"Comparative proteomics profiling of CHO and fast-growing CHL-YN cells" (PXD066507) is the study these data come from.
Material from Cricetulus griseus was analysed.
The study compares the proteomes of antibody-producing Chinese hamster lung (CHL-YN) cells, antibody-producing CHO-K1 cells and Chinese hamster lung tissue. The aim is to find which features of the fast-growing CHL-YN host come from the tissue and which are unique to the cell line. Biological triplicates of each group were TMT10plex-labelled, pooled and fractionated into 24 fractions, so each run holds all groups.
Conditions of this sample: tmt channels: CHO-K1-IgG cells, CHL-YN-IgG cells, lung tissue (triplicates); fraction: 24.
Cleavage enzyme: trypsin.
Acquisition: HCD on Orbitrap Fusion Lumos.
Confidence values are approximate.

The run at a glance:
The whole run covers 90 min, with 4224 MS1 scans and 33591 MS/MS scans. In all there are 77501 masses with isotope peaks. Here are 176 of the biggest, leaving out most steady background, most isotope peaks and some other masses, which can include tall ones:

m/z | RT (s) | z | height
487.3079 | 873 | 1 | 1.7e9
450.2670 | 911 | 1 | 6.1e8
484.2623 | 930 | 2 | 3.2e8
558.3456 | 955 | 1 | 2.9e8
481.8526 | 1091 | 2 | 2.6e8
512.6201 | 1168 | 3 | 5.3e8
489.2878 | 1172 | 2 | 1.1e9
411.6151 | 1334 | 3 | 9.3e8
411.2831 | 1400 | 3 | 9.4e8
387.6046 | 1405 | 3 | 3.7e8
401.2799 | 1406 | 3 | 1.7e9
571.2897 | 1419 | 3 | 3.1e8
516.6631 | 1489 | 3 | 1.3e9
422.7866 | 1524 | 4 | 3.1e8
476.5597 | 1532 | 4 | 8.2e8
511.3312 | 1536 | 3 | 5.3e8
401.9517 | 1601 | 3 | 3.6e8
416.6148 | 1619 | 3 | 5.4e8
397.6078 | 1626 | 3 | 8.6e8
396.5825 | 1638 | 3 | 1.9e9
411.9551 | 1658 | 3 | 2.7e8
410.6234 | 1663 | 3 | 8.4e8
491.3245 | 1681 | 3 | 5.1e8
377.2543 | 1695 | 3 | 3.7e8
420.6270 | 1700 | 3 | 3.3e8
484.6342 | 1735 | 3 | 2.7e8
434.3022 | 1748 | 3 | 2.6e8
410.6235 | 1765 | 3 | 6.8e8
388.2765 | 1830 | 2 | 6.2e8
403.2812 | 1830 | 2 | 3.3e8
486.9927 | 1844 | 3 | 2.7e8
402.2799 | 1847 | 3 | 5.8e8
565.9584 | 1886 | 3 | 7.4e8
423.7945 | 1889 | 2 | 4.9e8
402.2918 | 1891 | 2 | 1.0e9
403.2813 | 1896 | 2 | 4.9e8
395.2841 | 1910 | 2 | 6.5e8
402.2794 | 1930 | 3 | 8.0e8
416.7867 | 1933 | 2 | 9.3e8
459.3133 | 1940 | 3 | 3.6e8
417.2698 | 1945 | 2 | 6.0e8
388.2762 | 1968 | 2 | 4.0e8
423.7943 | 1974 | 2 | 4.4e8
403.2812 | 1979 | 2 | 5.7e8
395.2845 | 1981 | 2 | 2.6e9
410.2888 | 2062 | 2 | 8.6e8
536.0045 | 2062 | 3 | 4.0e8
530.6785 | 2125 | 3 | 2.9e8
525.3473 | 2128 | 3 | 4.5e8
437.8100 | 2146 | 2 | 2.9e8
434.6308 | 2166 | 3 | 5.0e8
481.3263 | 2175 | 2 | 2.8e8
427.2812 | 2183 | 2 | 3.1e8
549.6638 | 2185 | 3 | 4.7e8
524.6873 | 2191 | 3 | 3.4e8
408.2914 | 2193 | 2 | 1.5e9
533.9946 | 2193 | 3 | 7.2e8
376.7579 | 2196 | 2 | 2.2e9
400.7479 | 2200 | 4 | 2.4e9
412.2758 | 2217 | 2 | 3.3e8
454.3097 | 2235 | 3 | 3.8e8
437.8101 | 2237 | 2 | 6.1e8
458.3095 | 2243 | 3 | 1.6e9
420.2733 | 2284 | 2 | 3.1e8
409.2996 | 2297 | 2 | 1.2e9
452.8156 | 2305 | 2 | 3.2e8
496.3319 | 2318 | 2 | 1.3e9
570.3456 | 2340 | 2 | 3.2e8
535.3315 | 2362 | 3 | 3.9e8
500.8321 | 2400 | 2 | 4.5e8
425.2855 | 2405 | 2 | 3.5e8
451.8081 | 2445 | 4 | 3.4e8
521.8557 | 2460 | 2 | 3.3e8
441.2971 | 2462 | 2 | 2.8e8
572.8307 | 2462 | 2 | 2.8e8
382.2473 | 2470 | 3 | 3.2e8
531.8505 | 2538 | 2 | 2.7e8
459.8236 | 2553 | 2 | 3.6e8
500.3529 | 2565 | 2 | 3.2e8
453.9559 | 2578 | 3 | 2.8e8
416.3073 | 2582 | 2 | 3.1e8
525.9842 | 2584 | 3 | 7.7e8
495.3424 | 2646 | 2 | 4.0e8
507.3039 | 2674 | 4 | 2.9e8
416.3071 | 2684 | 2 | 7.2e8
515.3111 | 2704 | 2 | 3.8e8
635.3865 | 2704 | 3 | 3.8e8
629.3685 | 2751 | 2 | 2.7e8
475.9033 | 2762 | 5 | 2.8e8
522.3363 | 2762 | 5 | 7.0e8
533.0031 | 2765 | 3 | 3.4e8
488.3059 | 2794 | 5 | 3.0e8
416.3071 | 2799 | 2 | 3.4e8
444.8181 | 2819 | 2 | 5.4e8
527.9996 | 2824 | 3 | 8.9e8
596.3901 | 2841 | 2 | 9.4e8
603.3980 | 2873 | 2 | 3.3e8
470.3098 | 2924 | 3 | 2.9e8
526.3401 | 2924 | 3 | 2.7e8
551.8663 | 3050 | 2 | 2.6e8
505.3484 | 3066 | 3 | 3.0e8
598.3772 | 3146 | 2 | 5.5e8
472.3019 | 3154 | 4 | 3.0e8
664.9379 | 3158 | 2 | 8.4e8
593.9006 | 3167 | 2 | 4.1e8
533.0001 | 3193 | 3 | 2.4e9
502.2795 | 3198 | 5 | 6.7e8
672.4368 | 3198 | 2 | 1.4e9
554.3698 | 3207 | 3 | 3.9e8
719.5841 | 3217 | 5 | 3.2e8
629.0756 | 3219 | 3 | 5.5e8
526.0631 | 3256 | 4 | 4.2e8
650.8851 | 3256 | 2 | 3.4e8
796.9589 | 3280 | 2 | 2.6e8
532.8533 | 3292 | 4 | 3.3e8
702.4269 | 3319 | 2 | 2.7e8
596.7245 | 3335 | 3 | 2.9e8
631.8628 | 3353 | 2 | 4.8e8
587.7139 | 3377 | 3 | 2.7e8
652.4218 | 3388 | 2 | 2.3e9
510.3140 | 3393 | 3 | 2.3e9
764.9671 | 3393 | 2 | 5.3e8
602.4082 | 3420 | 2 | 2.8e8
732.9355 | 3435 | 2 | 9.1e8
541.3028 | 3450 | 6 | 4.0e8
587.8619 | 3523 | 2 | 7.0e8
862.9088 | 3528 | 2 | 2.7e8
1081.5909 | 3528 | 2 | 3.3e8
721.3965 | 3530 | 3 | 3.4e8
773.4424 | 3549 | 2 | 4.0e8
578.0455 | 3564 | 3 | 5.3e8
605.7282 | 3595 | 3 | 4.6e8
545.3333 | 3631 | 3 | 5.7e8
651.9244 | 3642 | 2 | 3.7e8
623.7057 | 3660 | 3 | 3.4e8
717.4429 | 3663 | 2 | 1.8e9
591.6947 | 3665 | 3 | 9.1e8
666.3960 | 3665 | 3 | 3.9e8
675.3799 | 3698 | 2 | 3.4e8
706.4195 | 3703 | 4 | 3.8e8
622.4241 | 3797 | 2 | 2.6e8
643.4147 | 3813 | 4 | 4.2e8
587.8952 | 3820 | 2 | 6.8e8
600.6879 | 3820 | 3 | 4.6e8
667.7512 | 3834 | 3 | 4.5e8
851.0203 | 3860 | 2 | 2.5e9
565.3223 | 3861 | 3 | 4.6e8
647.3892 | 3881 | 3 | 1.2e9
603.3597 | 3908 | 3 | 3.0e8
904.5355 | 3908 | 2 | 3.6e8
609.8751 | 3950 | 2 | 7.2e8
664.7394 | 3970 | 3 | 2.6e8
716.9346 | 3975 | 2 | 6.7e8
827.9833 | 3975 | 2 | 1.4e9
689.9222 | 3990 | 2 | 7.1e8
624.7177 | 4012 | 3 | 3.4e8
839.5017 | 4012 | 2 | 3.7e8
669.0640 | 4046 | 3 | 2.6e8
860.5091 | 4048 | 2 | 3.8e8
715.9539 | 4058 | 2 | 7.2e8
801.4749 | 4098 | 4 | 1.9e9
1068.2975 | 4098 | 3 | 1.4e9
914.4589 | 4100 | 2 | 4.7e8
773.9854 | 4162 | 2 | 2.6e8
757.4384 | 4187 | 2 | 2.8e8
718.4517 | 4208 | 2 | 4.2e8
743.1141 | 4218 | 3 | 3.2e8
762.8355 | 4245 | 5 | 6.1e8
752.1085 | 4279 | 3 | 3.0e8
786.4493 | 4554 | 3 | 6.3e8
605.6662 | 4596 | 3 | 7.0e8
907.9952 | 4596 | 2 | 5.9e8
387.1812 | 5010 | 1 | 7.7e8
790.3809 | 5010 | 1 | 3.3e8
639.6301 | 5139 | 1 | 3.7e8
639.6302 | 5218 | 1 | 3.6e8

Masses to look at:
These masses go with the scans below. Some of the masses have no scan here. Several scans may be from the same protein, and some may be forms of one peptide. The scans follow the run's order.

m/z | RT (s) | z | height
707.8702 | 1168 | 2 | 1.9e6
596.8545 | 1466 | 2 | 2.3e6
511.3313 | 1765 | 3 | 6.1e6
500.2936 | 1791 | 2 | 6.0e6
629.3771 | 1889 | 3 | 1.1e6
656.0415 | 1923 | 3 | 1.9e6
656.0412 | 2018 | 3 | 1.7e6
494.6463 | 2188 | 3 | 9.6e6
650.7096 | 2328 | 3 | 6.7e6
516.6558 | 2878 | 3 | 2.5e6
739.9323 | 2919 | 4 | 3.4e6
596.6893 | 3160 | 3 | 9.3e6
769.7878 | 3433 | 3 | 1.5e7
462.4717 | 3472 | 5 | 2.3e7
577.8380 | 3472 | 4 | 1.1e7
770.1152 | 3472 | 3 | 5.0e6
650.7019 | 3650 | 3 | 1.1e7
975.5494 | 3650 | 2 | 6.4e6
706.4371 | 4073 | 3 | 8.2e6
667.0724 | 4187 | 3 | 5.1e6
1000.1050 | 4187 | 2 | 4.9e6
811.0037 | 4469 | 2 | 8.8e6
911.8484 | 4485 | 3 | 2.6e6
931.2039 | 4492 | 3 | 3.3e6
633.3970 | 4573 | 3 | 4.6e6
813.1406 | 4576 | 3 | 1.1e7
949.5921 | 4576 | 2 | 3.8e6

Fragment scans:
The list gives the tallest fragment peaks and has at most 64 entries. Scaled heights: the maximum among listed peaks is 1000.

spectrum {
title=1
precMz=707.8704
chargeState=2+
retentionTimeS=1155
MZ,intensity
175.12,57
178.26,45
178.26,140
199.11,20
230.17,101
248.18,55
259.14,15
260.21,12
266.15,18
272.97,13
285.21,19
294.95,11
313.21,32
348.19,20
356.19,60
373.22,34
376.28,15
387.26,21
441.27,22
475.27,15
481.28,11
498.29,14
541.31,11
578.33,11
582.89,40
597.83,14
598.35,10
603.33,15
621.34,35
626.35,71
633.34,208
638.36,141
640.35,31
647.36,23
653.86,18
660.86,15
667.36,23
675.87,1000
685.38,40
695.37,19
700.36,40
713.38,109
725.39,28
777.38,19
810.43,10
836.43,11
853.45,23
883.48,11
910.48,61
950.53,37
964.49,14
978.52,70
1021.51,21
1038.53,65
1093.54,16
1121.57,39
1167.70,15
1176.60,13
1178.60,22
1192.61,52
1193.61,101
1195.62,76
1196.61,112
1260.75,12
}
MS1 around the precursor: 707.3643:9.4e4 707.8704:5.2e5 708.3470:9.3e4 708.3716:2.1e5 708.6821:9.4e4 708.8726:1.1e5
Putative peptide: (tmt)-M(ox)QGQSPPAPTR
How sure: 99%
Explained peaks: 175.12 y1+; 230.17 intact tag; 259.14 y2-NH3+; 356.19 y3-NH3+; 373.22 y3+; 441.27 b2-CH4SO+; 498.29 b3-CH4SO+; 541.31 y5+; 621.34 y6-NH3+; 626.35 b4-CH4SO+; 638.36 y6+; 675.87 precursor-CH4SO++; 713.38 b5-CH4SO+; 725.39 y7+; 777.38 b5+; 810.43 b6-CH4SO+; 836.43 y8-NH3+; 853.45 y8+; 910.48 y9+; 978.52 b8-CH4SO+; 1021.51 y10-NH3+; 1038.53 y10+; 1121.57 b9-H2O+

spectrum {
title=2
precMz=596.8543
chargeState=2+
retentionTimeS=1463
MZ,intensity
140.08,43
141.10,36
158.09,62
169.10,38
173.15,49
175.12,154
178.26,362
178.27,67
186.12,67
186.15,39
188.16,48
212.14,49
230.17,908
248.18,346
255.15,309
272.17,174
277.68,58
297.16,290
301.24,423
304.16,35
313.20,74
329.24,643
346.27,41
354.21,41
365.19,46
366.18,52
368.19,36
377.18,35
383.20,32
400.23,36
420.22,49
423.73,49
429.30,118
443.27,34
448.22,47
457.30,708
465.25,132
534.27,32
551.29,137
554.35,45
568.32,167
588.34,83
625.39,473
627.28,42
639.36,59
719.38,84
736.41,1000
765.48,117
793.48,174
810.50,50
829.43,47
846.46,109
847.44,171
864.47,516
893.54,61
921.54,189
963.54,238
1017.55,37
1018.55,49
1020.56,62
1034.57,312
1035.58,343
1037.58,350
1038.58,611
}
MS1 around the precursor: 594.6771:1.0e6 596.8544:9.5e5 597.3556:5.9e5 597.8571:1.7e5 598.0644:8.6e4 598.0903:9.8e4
Putative peptide: (tmt)-VQPAPAQPR
How sure: 99%
Explained peaks: 141.10 internal PA-CO; 158.09 y1-NH3+; 169.10 internal PA; 175.12 y1+; 230.17 intact tag; 255.15 y2-NH3+; 272.17 y2+; 297.16 internal QPA; 301.24 a1+; 329.24 b1+; 368.19 internal APAQ; 383.20 y3-NH3+; 400.23 y3+; 429.30 a2+; 457.30 b2+; 465.25 internal PAPAQ; 551.29 y5-NH3+; 554.35 b3+; 568.32 y5+; 588.34 precursor-NH3++; 625.39 b4+; 639.36 y6+; 719.38 y7-NH3+; 736.41 y7+; 765.48 a6+; 793.48 b6+; 847.44 y8-NH3+; 864.47 y8+; 893.54 a7+; 921.54 b7+

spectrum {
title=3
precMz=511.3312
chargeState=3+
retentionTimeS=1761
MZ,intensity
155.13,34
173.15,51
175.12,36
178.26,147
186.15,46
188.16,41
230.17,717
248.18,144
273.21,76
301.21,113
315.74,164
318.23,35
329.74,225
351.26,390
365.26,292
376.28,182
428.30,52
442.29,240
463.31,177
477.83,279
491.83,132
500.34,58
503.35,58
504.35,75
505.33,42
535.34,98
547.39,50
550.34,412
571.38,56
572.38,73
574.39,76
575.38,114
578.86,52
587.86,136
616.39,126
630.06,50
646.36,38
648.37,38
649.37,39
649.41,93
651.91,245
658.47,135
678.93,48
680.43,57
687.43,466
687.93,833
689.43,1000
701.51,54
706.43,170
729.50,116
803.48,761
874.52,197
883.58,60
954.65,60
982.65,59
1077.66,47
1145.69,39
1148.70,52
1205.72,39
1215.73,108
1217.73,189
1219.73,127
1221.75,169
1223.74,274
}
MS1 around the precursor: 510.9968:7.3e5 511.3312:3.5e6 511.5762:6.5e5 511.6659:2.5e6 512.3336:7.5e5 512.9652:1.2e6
Putative peptide: (tmt)-AK(tmt)APGVSSK(tmt)
How sure: 99%
Explained peaks: 230.17 intact tag; 273.21 a1+; 301.21 b1+; 329.74 b2++; 365.26 b3++; 376.28 y1+; 442.29 b5++; 463.31 y2+; 491.83 b6++; 505.33 precursor-H2O+++; 535.34 b7++; 550.34 y3+; 578.86 b8++; 616.39 y8++; 649.41 y4+; 658.47 b2+; 701.51 a3+; 706.43 y5+; 729.50 b3+; 803.48 y6+; 874.52 y7+; 883.58 b5+; 954.65 a6+; 982.65 b6+

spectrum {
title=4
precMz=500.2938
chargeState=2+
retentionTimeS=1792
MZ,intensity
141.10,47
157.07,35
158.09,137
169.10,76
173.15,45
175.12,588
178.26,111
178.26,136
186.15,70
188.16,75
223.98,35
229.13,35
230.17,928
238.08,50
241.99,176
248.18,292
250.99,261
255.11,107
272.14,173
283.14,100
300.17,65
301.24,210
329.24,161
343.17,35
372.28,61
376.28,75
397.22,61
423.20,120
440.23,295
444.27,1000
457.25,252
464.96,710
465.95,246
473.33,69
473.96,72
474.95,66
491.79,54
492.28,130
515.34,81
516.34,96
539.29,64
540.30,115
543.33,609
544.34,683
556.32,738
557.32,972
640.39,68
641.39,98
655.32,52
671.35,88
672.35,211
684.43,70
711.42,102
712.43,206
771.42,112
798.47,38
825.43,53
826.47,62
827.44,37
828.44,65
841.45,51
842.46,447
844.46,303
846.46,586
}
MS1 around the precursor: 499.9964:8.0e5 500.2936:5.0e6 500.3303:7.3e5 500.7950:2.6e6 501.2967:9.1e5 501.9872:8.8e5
Putative peptide: (tmt)-VDVPANR
How sure: 99%
Explained peaks: 158.09 y1-NH3+; 175.12 y1+; 229.13 y4++; 230.17 intact tag; 272.14 y2-NH3+; 283.14 internal PAN; 301.24 a1+; 329.24 b1+; 343.17 y3-NH3+; 440.23 y4-NH3+; 444.27 b2+; 457.25 y4+; 515.34 a3+; 539.29 y5-NH3+; 543.33 b3+; 556.32 y5+; 640.39 b4+; 671.35 y6+; 711.42 b5+

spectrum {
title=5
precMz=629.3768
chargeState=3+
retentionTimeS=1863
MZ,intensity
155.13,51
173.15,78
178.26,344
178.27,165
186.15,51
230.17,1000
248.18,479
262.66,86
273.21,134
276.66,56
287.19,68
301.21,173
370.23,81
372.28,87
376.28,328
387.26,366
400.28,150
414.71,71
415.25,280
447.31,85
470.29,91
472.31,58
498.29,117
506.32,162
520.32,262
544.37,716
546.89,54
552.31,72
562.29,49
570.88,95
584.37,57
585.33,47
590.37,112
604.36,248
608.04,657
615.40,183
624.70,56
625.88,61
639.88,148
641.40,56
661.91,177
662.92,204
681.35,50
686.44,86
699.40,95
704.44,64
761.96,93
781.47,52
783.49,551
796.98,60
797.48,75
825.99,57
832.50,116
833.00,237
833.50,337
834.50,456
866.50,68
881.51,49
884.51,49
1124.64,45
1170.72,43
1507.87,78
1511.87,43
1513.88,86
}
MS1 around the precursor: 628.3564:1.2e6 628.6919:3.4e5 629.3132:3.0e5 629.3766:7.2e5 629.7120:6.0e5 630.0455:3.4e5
Putative peptide: (tmt)-ANM(ox)PSK(tmt)PAAPAK(tmt)
How sure: 99%
Explained peaks: 230.17 intact tag; 273.21 a1+; 301.21 b1+; 376.28 y1+; 387.26 a2+; 415.25 b2+; 447.31 y2+; 498.29 b3-CH4SO+; 544.37 y3+; 552.31 b6++; 562.29 b3+; 570.88 y7++; 608.04 precursor-CH4SO+++; 615.40 y4+; 662.92 y9++; 686.44 y5+; 781.47 internal PSK(tmt)PAA; 783.49 y6+

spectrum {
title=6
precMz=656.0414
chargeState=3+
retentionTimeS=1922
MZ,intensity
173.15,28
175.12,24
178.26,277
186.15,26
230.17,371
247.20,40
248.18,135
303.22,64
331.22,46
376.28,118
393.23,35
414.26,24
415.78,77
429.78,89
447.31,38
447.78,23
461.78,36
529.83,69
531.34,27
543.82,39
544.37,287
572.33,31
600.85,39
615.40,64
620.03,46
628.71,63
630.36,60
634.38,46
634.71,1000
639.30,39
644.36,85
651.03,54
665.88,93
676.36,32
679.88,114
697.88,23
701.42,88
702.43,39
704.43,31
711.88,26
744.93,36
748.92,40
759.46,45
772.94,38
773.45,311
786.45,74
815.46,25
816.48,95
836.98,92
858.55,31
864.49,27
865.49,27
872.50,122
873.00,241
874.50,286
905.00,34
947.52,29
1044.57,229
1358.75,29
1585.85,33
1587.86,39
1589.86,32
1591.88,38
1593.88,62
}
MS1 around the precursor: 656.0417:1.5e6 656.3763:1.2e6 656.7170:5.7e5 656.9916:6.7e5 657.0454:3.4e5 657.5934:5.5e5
Putative peptide: (tmt)-TM(ox)SK(tmt)PMGGSAPAK(tmt)
How sure: 99%
Explained peaks: 230.17 intact tag; 303.22 a1+; 331.22 b1+; 376.28 y1+; 414.26 b2-CH4SO+; 447.31 y2+; 461.78 b4++; 544.37 y3+; 615.40 y4+; 634.71 precursor-CH4SO+++; 676.36 b9++; 701.42 y10++; 702.43 y5+; 711.88 b10++; 744.93 y11++; 759.46 y6+; 816.48 y7+; 858.55 b4-CH4SO+; 947.52 y8+; 1044.57 y9+; 1358.75 b10-CH4SO+

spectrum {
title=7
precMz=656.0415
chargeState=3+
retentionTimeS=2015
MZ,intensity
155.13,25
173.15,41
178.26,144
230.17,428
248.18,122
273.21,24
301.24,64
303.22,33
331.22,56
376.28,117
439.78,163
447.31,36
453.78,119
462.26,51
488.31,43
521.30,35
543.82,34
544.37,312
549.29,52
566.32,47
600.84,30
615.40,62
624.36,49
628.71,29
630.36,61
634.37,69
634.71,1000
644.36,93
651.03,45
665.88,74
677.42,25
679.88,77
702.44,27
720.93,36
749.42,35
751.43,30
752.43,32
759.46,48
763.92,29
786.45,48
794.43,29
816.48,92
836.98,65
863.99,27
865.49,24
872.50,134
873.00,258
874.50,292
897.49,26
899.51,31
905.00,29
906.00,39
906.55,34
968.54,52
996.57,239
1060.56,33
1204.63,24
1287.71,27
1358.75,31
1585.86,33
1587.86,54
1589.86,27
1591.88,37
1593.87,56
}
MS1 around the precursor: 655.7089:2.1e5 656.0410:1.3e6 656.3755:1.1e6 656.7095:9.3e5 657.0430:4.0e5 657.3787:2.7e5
The same precursor as scan 6, but 2 min later. A modification may sit on another residue here, which would move the fragments between the two sites. Shared peaks include that scan's b1+, y1+, y2+, y3+, y4+, y5+, y6+ and y7+.
Putative peptide: (tmt)-TMSK(tmt)PM(ox)GGSAPAK(tmt)
How sure: 99%
Explained peaks: 230.17 intact tag; 303.22 a1+; 331.22 b1+; 376.28 y1+; 447.31 y2+; 453.78 b4++; 462.26 b2+; 521.30 a3+; 544.37 y3+; 549.29 b3+; 615.40 y4+; 634.71 precursor-CH4SO+++; 702.44 y5+; 759.46 y6+; 816.48 y7+; 899.51 y8-CH4SO+; 906.55 b4+; 996.57 y9-CH4SO+; 1060.56 y9+; 1287.71 b9-CH4SO+; 1358.75 b10-CH4SO+

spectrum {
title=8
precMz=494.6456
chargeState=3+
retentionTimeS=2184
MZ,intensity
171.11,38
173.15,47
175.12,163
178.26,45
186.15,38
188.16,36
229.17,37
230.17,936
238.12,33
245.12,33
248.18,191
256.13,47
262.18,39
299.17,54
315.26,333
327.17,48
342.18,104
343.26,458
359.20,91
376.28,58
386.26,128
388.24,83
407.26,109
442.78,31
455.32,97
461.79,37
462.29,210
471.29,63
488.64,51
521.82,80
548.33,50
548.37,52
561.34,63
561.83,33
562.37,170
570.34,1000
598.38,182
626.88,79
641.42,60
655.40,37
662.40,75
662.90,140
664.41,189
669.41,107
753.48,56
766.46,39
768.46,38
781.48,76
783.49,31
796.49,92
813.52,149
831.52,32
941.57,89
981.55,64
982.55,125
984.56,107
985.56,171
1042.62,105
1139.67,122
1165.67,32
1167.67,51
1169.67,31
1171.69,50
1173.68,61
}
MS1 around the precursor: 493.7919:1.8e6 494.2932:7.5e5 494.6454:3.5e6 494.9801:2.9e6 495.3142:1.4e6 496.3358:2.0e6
Putative peptide: (tmt)-LPTGAPK(tmt)PSR
How sure: 99%
Explained peaks: 175.12 y1+; 230.17 intact tag; 238.12 internal PTG-H2O; 245.12 y2-NH3+; 256.13 internal PTG; 315.26 a1+; 327.17 internal PTGA; 342.18 y3-NH3+; 343.26 b1+; 359.20 y3+; 407.26 y5++; 442.78 y6++; 455.32 internal PK(tmt); 471.29 y7++; 488.64 precursor-H2O+++; 521.82 y8++; 561.34 y9-H2O++; 561.83 y9-NH3++; 562.37 b7++; 570.34 y9++; 598.38 b4+; 641.42 a5+; 669.41 b5+; 781.48 internal PTGAPK(tmt); 796.49 y5-NH3+; 813.52 y5+; 941.57 y7+; 1042.62 y8+; 1139.67 y9+

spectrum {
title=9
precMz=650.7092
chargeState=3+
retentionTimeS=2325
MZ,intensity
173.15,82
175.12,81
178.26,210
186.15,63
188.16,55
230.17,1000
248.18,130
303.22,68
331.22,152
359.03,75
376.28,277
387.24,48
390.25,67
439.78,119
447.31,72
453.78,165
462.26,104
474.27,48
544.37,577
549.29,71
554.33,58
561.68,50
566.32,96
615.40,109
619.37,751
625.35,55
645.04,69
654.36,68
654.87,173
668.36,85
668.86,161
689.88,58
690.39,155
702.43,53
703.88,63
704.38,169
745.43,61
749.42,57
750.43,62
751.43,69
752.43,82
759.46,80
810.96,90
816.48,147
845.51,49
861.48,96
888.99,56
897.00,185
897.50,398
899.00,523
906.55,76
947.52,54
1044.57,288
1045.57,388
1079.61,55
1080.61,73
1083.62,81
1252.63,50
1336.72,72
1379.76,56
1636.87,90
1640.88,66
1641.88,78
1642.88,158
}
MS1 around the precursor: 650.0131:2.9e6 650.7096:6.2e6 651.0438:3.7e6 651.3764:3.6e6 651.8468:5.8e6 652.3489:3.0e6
Against scan 6, this peptide measures about 16.00 Da lighter. Recurring here: scan 6's y2+, y3+, y4+, y5+, y6+, y7+, y8+ and y9+. Moved by the same mass, divided by the ion's charge: scan 6's b4++ to 453.78, b9++ to 668.36, b10++ to 703.88.
Putative peptide: (tmt)-TMSK(tmt)PMGGSAPAK(tmt)
How sure: 99%
Explained peaks: 230.17 intact tag; 303.22 a1+; 331.22 b1+; 376.28 y1+; 447.31 y2+; 453.78 b4++; 462.26 b2+; 474.27 y8++; 544.37 y3+; 549.29 b3+; 615.40 y4+; 645.04 precursor-NH3+++; 668.36 b9++; 702.43 y5+; 703.88 b10++; 759.46 y6+; 816.48 y7+; 906.55 b4+; 947.52 y8+; 1044.57 y9+

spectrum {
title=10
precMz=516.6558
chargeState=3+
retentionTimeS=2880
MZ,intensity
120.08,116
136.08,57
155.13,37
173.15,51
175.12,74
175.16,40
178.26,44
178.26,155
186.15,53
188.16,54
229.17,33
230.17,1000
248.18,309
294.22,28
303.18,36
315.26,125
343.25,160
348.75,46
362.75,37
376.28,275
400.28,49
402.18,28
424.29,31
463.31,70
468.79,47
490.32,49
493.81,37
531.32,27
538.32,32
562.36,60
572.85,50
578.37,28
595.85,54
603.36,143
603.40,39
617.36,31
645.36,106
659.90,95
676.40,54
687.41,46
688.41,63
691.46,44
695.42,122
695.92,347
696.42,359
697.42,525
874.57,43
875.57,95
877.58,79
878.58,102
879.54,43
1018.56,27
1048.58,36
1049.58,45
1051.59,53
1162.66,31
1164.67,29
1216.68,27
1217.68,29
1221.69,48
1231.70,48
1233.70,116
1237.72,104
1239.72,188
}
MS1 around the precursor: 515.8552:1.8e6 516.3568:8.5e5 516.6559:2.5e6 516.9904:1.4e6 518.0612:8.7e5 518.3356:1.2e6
Putative peptide: (tmt)-IGDK(tmt)NWK(tmt)
How sure: 90%
Explained peaks: 230.17 intact tag; 315.26 a1+; 343.25 b1+; 376.28 y1+; 400.28 b2+; 493.81 b5++; 562.36 y2+; 603.36 y6++; 676.40 y3+

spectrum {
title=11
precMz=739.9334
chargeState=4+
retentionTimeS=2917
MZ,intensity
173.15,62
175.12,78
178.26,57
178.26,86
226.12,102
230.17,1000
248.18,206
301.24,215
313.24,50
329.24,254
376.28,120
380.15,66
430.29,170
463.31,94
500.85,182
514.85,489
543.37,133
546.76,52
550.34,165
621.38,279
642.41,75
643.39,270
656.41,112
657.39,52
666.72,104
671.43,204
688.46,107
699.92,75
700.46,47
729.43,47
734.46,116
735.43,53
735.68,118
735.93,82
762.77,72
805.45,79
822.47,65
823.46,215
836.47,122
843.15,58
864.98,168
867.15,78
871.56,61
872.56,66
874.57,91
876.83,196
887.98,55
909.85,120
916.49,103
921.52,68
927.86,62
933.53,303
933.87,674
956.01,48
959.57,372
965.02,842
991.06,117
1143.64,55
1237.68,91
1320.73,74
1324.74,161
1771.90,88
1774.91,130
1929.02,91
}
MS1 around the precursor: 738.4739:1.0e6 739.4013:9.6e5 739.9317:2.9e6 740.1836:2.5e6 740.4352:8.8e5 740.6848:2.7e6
Putative peptide: (tmt)-VTLQK(tmt)PGESSGEGLRPQIASSK(tmt)
How sure: 99%
Explained peaks: 226.12 internal PQ; 230.17 intact tag; 301.24 a1+; 329.24 b1+; 376.28 y1+; 430.29 b2+; 463.31 y2+; 514.85 b5++; 543.37 b3+; 550.34 y3+; 621.38 y4+; 643.39 y10++; 656.41 b8++; 666.72 b15+++; 671.43 b4+; 699.92 b9++; 700.46 internal TLQK(tmt); 734.46 y5+; 735.43 precursor-H2O++++; 735.68 precursor-NH3++++; 735.93 precursor-NH3++++ 13C; 762.77 y18+++; 805.45 y19+++; 823.46 y14++; 836.47 b12++; 843.15 y20+++; 864.98 b13++; 876.83 y21+++; 887.98 y15++; 916.49 y16++; 921.52 b14++; 956.01 y17-H2O++; 959.57 y7+; 965.02 y17++; 991.06 b15-NH3++; 1143.64 y18++; 1929.02 y17+

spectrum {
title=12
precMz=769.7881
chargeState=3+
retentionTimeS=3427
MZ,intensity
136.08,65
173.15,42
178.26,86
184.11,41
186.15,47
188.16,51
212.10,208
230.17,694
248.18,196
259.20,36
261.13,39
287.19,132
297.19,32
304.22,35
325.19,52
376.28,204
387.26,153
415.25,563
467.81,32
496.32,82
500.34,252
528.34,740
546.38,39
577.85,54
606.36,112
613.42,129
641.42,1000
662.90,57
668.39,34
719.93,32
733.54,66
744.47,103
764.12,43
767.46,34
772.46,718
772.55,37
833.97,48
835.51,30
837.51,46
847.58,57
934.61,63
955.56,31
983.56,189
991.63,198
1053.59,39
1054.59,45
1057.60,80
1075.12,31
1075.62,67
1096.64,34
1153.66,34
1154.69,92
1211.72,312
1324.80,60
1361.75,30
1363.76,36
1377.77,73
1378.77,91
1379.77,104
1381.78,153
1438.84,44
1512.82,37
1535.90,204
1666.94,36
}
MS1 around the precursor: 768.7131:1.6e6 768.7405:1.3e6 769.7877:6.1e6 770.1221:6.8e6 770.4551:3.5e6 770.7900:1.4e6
Putative peptide: (tmt)-GQILMPNIGYGSNK(tmt)K(tmt)
How sure: 99%
Explained peaks: 136.08 immonium Y; 184.11 internal PN-CO; 212.10 internal PN; 230.17 intact tag; 259.20 a1+; 287.19 b1+; 325.19 internal PNI; 376.28 y1+; 387.26 a2+; 415.25 b2+; 467.81 y4++; 496.32 y5++; 500.34 a3+; 528.34 b3+; 577.85 y6++; 606.36 y7++; 613.42 a4+; 641.42 b4+; 662.90 y8++; 719.93 y9++; 733.54 y2+; 744.47 a5+; 764.12 precursor-NH3+++; 772.46 b5+; 833.97 y11++; 847.58 y3+; 934.61 y4+; 955.56 a7+; 983.56 b7+; 991.63 y5+; 1096.64 b8+; 1153.66 b9+; 1154.69 y6+; 1211.72 y7+; 1324.80 y8+; 1438.84 y9+; 1535.90 y10+; 1666.94 y11+

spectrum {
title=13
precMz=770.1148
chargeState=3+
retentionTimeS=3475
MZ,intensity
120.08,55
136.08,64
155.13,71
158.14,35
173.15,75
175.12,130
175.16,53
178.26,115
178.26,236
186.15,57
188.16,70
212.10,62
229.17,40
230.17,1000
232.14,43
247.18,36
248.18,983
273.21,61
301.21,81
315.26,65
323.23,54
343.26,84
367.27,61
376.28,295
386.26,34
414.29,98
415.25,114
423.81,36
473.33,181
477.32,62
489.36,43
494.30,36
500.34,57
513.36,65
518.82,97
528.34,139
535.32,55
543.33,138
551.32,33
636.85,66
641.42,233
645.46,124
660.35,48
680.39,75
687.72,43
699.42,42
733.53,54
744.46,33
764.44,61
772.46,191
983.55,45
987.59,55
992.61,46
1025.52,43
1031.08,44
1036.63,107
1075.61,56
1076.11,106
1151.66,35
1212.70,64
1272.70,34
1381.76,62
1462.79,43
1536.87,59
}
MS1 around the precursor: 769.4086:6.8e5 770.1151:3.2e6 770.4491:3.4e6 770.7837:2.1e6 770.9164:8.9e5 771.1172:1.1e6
Against scan 12, this peptide measures about 0.98 Da heavier. Shared peaks include that scan's b2+, b3+, b4+, b5+, b7+, y1+ and y2+. Moved by the same mass: scan 12's y5+ to 992.61, y7+ to 1212.70, y10+ to 1536.87.
Putative peptide: (tmt)-GQILMPNIGYGSN(deam)K(tmt)K(tmt)
How sure: 95%
Explained peaks: 136.08 immonium Y; 230.17 intact tag; 367.27 y2++; 376.28 y1+; 415.25 b2+; 500.34 a3+; 528.34 b3+; 641.42 b4+; 733.53 y2+; 744.46 a5+; 764.44 precursor-NH3+++; 772.46 b5+; 983.55 b7+; 992.61 y5+; 1212.70 y7+; 1536.87 y10+

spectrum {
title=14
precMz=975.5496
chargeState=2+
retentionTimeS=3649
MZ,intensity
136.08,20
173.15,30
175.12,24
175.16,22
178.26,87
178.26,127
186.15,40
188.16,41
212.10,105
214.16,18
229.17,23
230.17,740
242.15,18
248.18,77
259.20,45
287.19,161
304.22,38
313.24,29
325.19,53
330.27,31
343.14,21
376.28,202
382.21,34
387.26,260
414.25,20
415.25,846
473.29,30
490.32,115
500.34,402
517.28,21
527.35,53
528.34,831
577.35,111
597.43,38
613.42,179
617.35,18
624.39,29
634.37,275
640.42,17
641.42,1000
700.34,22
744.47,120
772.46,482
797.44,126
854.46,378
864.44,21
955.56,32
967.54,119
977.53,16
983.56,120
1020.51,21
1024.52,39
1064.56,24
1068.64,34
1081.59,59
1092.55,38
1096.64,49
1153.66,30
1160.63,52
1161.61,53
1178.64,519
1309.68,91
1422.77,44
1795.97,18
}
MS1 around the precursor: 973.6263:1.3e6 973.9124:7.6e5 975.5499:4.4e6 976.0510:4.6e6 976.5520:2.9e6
Compared with scan 12, the neutral mass is about 357.26 Da lighter. Shared peaks include that scan's b2+, b3+, b4+, b5+, b7+, b8+, b9+ and y1+. Moved by the same mass: that scan's y3+ to 490.32 (y2+ here), y4+ to 577.35 (y3+ here), y5+ to 634.37 (y4+ here), y6+ to 797.44 (y5+ here), y7+ to 854.46 (y6+ here).
Putative peptide: (tmt)-GQILMPNIGYGSNK(tmt)
How sure: 99%
Explained peaks: 136.08 immonium Y; 212.10 internal PN; 214.16 internal QI-CO; 230.17 intact tag; 242.15 internal QI; 259.20 a1+; 287.19 b1+; 325.19 internal PNI; 343.14 internal MPN; 376.28 y1+; 382.21 internal PNIG; 387.26 a2+; 415.25 b2+; 473.29 y2-NH3+; 490.32 y2+; 500.34 a3+; 528.34 b3+; 577.35 y3+; 613.42 a4+; 617.35 y4-NH3+; 624.39 b4-NH3+; 634.37 y4+; 641.42 b4+; 744.47 a5+; 772.46 b5+; 797.44 y5+; 854.46 y6+; 955.56 a7+; 967.54 y7+; 983.56 b7+; 1064.56 y8-NH3+; 1068.64 a8+; 1081.59 y8+; 1096.64 b8+; 1153.66 b9+; 1160.63 y9-H2O+; 1161.61 y9-NH3+; 1178.64 y9+; 1309.68 y10+; 1422.77 y11+

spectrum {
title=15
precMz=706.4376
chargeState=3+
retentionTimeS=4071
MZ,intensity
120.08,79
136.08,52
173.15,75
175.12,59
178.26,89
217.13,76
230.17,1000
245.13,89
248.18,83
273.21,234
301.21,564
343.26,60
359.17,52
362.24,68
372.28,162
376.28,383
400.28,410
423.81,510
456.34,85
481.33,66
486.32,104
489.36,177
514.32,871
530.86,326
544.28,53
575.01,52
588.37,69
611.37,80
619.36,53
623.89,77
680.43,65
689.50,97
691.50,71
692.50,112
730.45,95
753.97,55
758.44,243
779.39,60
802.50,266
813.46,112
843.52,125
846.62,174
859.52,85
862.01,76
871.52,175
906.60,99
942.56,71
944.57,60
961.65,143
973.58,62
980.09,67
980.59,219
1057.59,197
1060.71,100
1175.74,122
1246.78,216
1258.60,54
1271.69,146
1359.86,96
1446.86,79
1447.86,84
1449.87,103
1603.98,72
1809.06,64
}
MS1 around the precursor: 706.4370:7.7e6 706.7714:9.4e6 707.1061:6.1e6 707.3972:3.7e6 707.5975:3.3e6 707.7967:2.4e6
Putative peptide: (tmt)-AVNPFLADVDK(tmt)LK(tmt)
How sure: 99%
Explained peaks: 120.08 immonium F; 217.13 internal PF-CO; 230.17 intact tag; 245.13 internal PF; 273.21 a1+; 301.21 b1+; 359.17 internal NPF; 372.28 a2+; 376.28 y1+; 400.28 b2+; 423.81 y3++; 481.33 y4++; 486.32 a3+; 489.36 y2+; 514.32 b3+; 530.86 y5++; 544.28 internal PFLAD; 588.37 y6++; 611.37 b4+; 623.89 y7++; 680.43 y8++; 730.45 a5+; 753.97 y9++; 758.44 b5+; 802.50 y10++; 846.62 y3+; 859.52 y11++; 871.52 b6+; 942.56 b7+; 961.65 y4+; 1057.59 b8+; 1060.71 y5+; 1175.74 y6+; 1246.78 y7+; 1271.69 b10+; 1359.86 y8+; 1603.98 y10+

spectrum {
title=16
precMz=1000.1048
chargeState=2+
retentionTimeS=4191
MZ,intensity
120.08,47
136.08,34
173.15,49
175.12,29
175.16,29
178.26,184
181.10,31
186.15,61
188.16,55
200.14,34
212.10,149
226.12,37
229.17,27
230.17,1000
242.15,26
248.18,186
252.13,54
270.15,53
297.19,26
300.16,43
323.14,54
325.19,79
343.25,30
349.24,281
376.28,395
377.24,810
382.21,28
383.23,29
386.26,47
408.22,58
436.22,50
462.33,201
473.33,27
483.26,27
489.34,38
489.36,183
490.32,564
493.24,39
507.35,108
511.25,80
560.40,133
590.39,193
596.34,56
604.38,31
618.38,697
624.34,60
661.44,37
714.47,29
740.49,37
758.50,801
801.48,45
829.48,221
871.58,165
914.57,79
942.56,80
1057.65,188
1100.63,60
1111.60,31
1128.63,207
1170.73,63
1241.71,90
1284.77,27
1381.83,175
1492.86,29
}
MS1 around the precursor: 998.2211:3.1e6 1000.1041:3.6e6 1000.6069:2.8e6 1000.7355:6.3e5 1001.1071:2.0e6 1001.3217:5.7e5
Putative peptide: (tmt)-FIQPNIGELPTALK(tmt)
How sure: 99%
Explained peaks: 120.08 immonium F; 212.10 internal PN; 226.12 internal QP; 230.17 intact tag; 242.15 internal IQ; 252.13 internal PTA-H2O; 270.15 internal PTA; 300.16 internal IGE; 325.19 internal PNI; 349.24 a1+; 376.28 y1+; 377.24 b1+; 382.21 internal PNIG; 383.23 internal LPTA; 462.33 a2+; 489.36 y2+; 490.32 b2+; 511.25 internal PNIGE; 560.40 y3+; 590.39 a3+; 618.38 b3+; 624.34 internal PNIGEL; 661.44 y4+; 740.49 y5-H2O+; 758.50 y5+; 801.48 a5+; 829.48 b5+; 871.58 y6+; 914.57 a6+; 942.56 b6+; 1057.65 y8+; 1100.63 a8+; 1111.60 b8-NH3+; 1128.63 b8+; 1170.73 y9+; 1241.71 b9+; 1284.77 y10+; 1381.83 y11+

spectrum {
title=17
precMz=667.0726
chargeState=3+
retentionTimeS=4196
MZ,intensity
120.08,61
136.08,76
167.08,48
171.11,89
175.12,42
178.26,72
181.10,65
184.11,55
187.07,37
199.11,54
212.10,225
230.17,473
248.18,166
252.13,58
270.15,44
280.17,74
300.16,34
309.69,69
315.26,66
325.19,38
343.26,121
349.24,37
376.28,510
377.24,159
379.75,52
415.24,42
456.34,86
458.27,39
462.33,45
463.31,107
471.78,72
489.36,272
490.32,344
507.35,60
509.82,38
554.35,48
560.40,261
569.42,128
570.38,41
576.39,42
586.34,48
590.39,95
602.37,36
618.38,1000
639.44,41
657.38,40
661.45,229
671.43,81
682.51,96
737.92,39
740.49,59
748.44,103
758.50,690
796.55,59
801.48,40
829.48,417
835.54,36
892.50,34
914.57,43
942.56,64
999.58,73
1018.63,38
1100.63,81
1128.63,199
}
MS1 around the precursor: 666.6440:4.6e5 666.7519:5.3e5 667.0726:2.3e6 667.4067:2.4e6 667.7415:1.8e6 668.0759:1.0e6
The same neutral mass as scan 16, at another charge and at about the same time. Shared peaks include that scan's b5+, b6+, b8+, y1+, y2+, y3+, y4+ and y5+.
Putative peptide: (tmt)-FIQPNIGELPTALK(tmt)
How sure: 99%
Explained peaks: 120.08 immonium F; 171.11 internal IG; 181.10 internal PT-H2O; 184.11 internal PN-CO; 187.07 internal GE; 199.11 internal PT; 212.10 internal PN; 230.17 intact tag; 252.13 internal PTA-H2O; 270.15 internal PTA; 300.16 internal IGE; 325.19 internal PNI; 349.24 a1+; 376.28 y1+; 377.24 b1+; 379.75 y5++; 462.33 a2+; 489.36 y2+; 490.32 b2+; 560.40 y3+; 590.39 a3+; 618.38 b3+; 661.45 y4+; 740.49 y5-H2O+; 758.50 y5+; 801.48 a5+; 829.48 b5+; 914.57 a6+; 942.56 b6+; 999.58 b7+; 1100.63 a8+; 1128.63 b8+

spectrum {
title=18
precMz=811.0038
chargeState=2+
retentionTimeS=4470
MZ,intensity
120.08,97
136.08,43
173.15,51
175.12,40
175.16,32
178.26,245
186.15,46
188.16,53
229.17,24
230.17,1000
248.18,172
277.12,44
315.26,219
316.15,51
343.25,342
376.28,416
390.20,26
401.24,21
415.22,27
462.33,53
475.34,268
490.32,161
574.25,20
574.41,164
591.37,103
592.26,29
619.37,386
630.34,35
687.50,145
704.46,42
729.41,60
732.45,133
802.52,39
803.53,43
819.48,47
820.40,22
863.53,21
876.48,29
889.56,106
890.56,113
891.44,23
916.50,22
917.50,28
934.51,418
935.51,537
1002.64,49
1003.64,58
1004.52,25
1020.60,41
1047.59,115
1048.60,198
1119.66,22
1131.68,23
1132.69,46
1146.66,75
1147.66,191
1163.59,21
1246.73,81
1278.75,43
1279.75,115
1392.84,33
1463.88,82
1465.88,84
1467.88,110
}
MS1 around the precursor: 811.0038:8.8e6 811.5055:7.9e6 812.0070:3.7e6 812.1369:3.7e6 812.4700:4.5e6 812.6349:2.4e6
Putative peptide: (tmt)-LFEISDIVVK(tmt)
How sure: 99%
Explained peaks: 120.08 immonium F; 230.17 intact tag; 277.12 internal FE; 315.26 a1+; 316.15 internal ISD; 343.25 b1+; 376.28 y1+; 390.20 internal FEI; 415.22 internal SDIV; 462.33 a2+; 475.34 y2+; 490.32 b2+; 574.41 y3+; 591.37 a3+; 619.37 b3+; 687.50 y4+; 704.46 a4+; 732.45 b4+; 802.52 y5+; 819.48 b5+; 889.56 y6+; 890.56 y6+ 13C; 916.50 b6-H2O+; 934.51 b6+; 1002.64 y7+; 1003.64 y7+ 13C; 1047.59 b7+; 1131.68 y8+; 1146.66 b8+; 1278.75 y9+

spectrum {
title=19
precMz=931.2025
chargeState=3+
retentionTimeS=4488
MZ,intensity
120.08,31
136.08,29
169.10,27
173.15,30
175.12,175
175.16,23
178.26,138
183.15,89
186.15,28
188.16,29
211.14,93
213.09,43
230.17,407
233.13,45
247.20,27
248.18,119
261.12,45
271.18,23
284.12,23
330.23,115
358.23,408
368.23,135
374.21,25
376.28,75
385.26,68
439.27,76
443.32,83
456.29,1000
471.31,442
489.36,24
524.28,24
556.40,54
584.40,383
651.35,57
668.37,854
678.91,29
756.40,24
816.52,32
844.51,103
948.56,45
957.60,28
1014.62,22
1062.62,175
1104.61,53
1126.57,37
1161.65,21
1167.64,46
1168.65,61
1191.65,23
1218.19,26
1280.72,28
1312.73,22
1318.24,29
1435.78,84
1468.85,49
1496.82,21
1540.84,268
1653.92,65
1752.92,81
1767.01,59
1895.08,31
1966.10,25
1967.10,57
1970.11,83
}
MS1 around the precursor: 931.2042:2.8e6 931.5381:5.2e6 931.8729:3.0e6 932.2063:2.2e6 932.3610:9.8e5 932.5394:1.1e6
Putative peptide: (tmt)-QLLPYIGSVRPLVTELDPDAPIR
How sure: 99%
Explained peaks: 136.08 immonium Y; 169.10 internal AP; 175.12 y1+; 183.15 internal LP-CO; 211.14 internal LP; 213.09 internal DP; 230.17 intact tag; 233.13 internal PY-CO; 261.12 internal PY; 271.18 y2-NH3+; 284.12 internal PDA; 330.23 a1+; 358.23 b1+; 368.23 y3-NH3+; 374.21 internal LPY; 385.26 y3+; 439.27 y4-NH3+; 443.32 a2+; 456.29 y4+; 471.31 b2+; 556.40 a3+; 584.40 b3+; 651.35 y6-NH3+; 668.37 y6+; 678.91 b10++; 816.52 a5+; 844.51 b5+; 948.56 b15++; 957.60 b6+; 1014.62 b7+; 1062.62 b17++; 1104.61 y20++; 1126.57 y10+; 1168.65 b19++; 1435.78 y13+

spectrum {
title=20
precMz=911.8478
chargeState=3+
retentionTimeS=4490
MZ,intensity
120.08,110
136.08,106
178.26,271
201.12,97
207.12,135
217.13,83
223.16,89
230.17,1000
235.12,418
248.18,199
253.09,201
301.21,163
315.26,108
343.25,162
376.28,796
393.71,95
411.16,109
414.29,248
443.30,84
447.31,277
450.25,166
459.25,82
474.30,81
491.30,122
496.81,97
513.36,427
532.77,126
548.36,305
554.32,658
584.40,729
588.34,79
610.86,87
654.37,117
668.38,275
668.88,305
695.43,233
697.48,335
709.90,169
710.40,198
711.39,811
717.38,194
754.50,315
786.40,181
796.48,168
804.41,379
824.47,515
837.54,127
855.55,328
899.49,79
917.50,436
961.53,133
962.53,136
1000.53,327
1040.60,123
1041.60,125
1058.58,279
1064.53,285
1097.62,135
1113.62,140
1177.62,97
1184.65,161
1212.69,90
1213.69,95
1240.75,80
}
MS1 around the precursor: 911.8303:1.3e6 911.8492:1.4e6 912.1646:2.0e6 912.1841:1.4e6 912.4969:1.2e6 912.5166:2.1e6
Putative peptide: (tmt)-ALVAIGTHDLDTLSGPFTFTAK(tmt)
How sure: 99%
Explained peaks: 120.08 immonium F; 201.12 internal LS; 230.17 intact tag; 253.09 internal HD; 301.21 b1+; 376.28 y1+; 411.16 internal GTHD; 414.29 b2+; 447.31 y2+; 496.81 b8++; 513.36 b3+; 548.36 y3+; 554.32 b9++; 584.40 b4+; 610.86 b10++; 668.38 b11++; 668.88 b11++ 13C; 695.43 y4+; 697.48 b5+; 709.90 b12-H2O++; 710.40 b12-H2O++ 13C; 754.50 b6+; 796.48 y5+; 837.54 b7-H2O+; 855.55 b7+; 1040.60 y7+; 1041.60 y7+ 13C; 1097.62 y8+; 1184.65 y9+
Likely also present: (tmt)-LMNESLM(ox)LVTALNPHIGYDK(tmt) [z=3] - 474.30 b2+; 491.30 y2+; 588.34 b3+; 654.37 y3+; 711.39 y4+; 717.38 b4+; 804.41 b5+; 824.47 y5+; 917.50 b6+; 961.53 y6+; 1058.58 y7+; 1064.53 b7+; 1177.62 b8+

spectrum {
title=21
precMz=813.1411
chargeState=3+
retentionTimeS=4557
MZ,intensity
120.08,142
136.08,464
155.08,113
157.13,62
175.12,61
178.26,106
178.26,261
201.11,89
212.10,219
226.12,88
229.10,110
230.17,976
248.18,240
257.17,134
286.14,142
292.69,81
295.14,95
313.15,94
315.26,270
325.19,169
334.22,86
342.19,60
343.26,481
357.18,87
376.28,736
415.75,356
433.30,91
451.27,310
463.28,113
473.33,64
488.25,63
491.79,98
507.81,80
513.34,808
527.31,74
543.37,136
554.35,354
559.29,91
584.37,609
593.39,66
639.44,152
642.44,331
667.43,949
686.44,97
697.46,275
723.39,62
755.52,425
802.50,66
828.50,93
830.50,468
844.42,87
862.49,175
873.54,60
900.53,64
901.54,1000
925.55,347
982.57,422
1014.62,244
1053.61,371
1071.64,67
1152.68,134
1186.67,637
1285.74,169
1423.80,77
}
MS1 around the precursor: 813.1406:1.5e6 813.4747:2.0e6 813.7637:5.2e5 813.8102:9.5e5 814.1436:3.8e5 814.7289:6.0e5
Putative peptide: (tmt)-IPNIYAIGDVVAGPMLAHK(tmt)
How sure: 99%
Explained peaks: 136.08 immonium Y; 155.08 internal GP; 201.11 internal PM-CO; 212.10 internal PN; 226.12 internal AGP; 229.10 internal PM; 230.17 intact tag; 257.17 y2++; 286.14 internal IGD; 292.69 y3++; 315.26 a1+; 325.19 internal PNI; 342.19 internal PML; 343.26 b1+; 357.18 internal AIGD; 376.28 y1+; 463.28 y6++; 488.25 internal PNIY; 491.79 y7++; 513.34 y2+; 527.31 y8++; 554.35 b3+; 559.29 internal PNIYA; 584.37 y3+; 639.44 a4+; 667.43 b4+; 697.46 y4+; 802.50 a5+; 828.50 y5+; 830.50 b5+; 873.54 a6+; 901.54 b6+; 925.55 y6+; 982.57 y7+; 1014.62 b7+; 1053.61 y8+; 1071.64 b8+; 1152.68 y9+; 1186.67 b9+; 1285.74 b10+; 1423.80 y12+

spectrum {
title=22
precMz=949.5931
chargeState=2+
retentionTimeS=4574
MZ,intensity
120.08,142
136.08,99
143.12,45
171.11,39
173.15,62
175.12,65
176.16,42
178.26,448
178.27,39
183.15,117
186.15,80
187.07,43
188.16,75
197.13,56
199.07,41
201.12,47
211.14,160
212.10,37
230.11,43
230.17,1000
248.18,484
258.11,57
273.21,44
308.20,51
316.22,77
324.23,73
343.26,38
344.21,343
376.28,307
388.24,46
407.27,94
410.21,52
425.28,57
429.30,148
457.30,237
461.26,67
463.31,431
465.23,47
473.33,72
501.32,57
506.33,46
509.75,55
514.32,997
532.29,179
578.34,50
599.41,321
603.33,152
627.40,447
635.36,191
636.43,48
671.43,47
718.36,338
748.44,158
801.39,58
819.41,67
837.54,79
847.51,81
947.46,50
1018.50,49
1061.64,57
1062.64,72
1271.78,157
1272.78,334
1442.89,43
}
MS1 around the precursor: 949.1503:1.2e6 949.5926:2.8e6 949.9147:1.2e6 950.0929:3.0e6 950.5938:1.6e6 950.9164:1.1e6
Putative peptide: (tmt)-NLGIPIITVLGDSK(tmt)
How sure: 99%
Explained peaks: 230.17 intact tag; 316.22 a1+; 324.23 internal IPI; 344.21 b1+; 376.28 y1+; 425.28 internal PIIT; 429.30 a2+; 457.30 b2+; 463.31 y2+; 514.32 b3+; 578.34 y3+; 599.41 a4+; 627.40 b4+; 635.36 y4+; 748.44 y5+; 837.54 b6+; 847.51 y6+; 1061.64 y8+; 1062.64 y8+ 13C; 1271.78 y10+

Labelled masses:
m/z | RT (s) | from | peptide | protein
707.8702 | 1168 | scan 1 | (tmt)-M(ox)QGQSPPAPTR | Ckap5
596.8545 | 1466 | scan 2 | (tmt)-VQPAPAQPR | Egln1
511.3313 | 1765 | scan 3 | (tmt)-AK(tmt)APGVSSK(tmt) | Ckap5
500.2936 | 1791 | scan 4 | (tmt)-VDVPANR | Farsb
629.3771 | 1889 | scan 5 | (tmt)-ANM(ox)PSK(tmt)PAAPAK(tmt) | Ckap5
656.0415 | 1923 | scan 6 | (tmt)-TM(ox)SK(tmt)PMGGSAPAK(tmt) | Ckap5
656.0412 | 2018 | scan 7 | (tmt)-TMSK(tmt)PM(ox)GGSAPAK(tmt) | Ckap5
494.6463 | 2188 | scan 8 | (tmt)-LPTGAPK(tmt)PSR | Ckap5
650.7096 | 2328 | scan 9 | (tmt)-TMSK(tmt)PMGGSAPAK(tmt) | Ckap5
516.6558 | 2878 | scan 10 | (tmt)-IGDK(tmt)NWK(tmt) | Ckap5
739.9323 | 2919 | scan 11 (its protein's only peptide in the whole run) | (tmt)-VTLQK(tmt)PGESSGEGLRPQIASSK(tmt) | Med1 (rests on one peptide)
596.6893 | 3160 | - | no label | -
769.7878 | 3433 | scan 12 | (tmt)-GQILMPNIGYGSNK(tmt)K(tmt) | Rpl32
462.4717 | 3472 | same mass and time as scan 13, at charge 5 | (tmt)-GQILMPNIGYGSN(deam)K(tmt)K(tmt) | Rpl32
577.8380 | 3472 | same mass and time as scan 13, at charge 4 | (tmt)-GQILMPNIGYGSN(deam)K(tmt)K(tmt) | Rpl32
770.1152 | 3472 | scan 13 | (tmt)-GQILMPNIGYGSN(deam)K(tmt)K(tmt) | Rpl32
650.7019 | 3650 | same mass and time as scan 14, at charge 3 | (tmt)-GQILMPNIGYGSNK(tmt) | Rpl32
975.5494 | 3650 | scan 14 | (tmt)-GQILMPNIGYGSNK(tmt) | Rpl32
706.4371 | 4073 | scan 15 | (tmt)-AVNPFLADVDK(tmt)LK(tmt) | Ckap5
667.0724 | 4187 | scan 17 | (tmt)-FIQPNIGELPTALK(tmt) | Ckap5
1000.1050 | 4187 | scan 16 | (tmt)-FIQPNIGELPTALK(tmt) | Ckap5
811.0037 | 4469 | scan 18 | (tmt)-LFEISDIVVK(tmt) | Farsb
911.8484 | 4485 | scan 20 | (tmt)-ALVAIGTHDLDTLSGPFTFTAK(tmt) | Farsb
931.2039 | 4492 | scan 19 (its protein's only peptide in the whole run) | (tmt)-QLLPYIGSVRPLVTELDPDAPIR | Nup107 (rests on one peptide)
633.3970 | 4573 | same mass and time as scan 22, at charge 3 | (tmt)-NLGIPIITVLGDSK(tmt) | Ckap5
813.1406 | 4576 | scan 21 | (tmt)-IPNIYAIGDVVAGPMLAHK(tmt) | DLD
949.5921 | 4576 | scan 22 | (tmt)-NLGIPIITVLGDSK(tmt) | Ckap5

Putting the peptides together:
- Scans 1, 3, 5, 6, 7, 8, 9, 10, 15, 16, 17 and 22: 9 peptides of Cytoskeleton-associated protein 5 (Ckap5, A0A8C2M2M6). These scans cover residues 221-230, 474-486, 812-822, 869-875, 893-906, 941-954, 1078-1102 and 1127-1135 of its 2032 residues.
- Scans 4, 18 and 20: 3 peptides of Phenylalanine--tRNA ligase beta subunit (Farsb, G3IBQ9). These scans cover residues 65-71, 155-176 and 474-483 of its 589 residues.
- Scans 12, 13 and 14: 2 peptides of 60S ribosomal protein L32 (Rpl32, A0A3L7H9B1). These scans cover residues 51-65 of its 135 residues.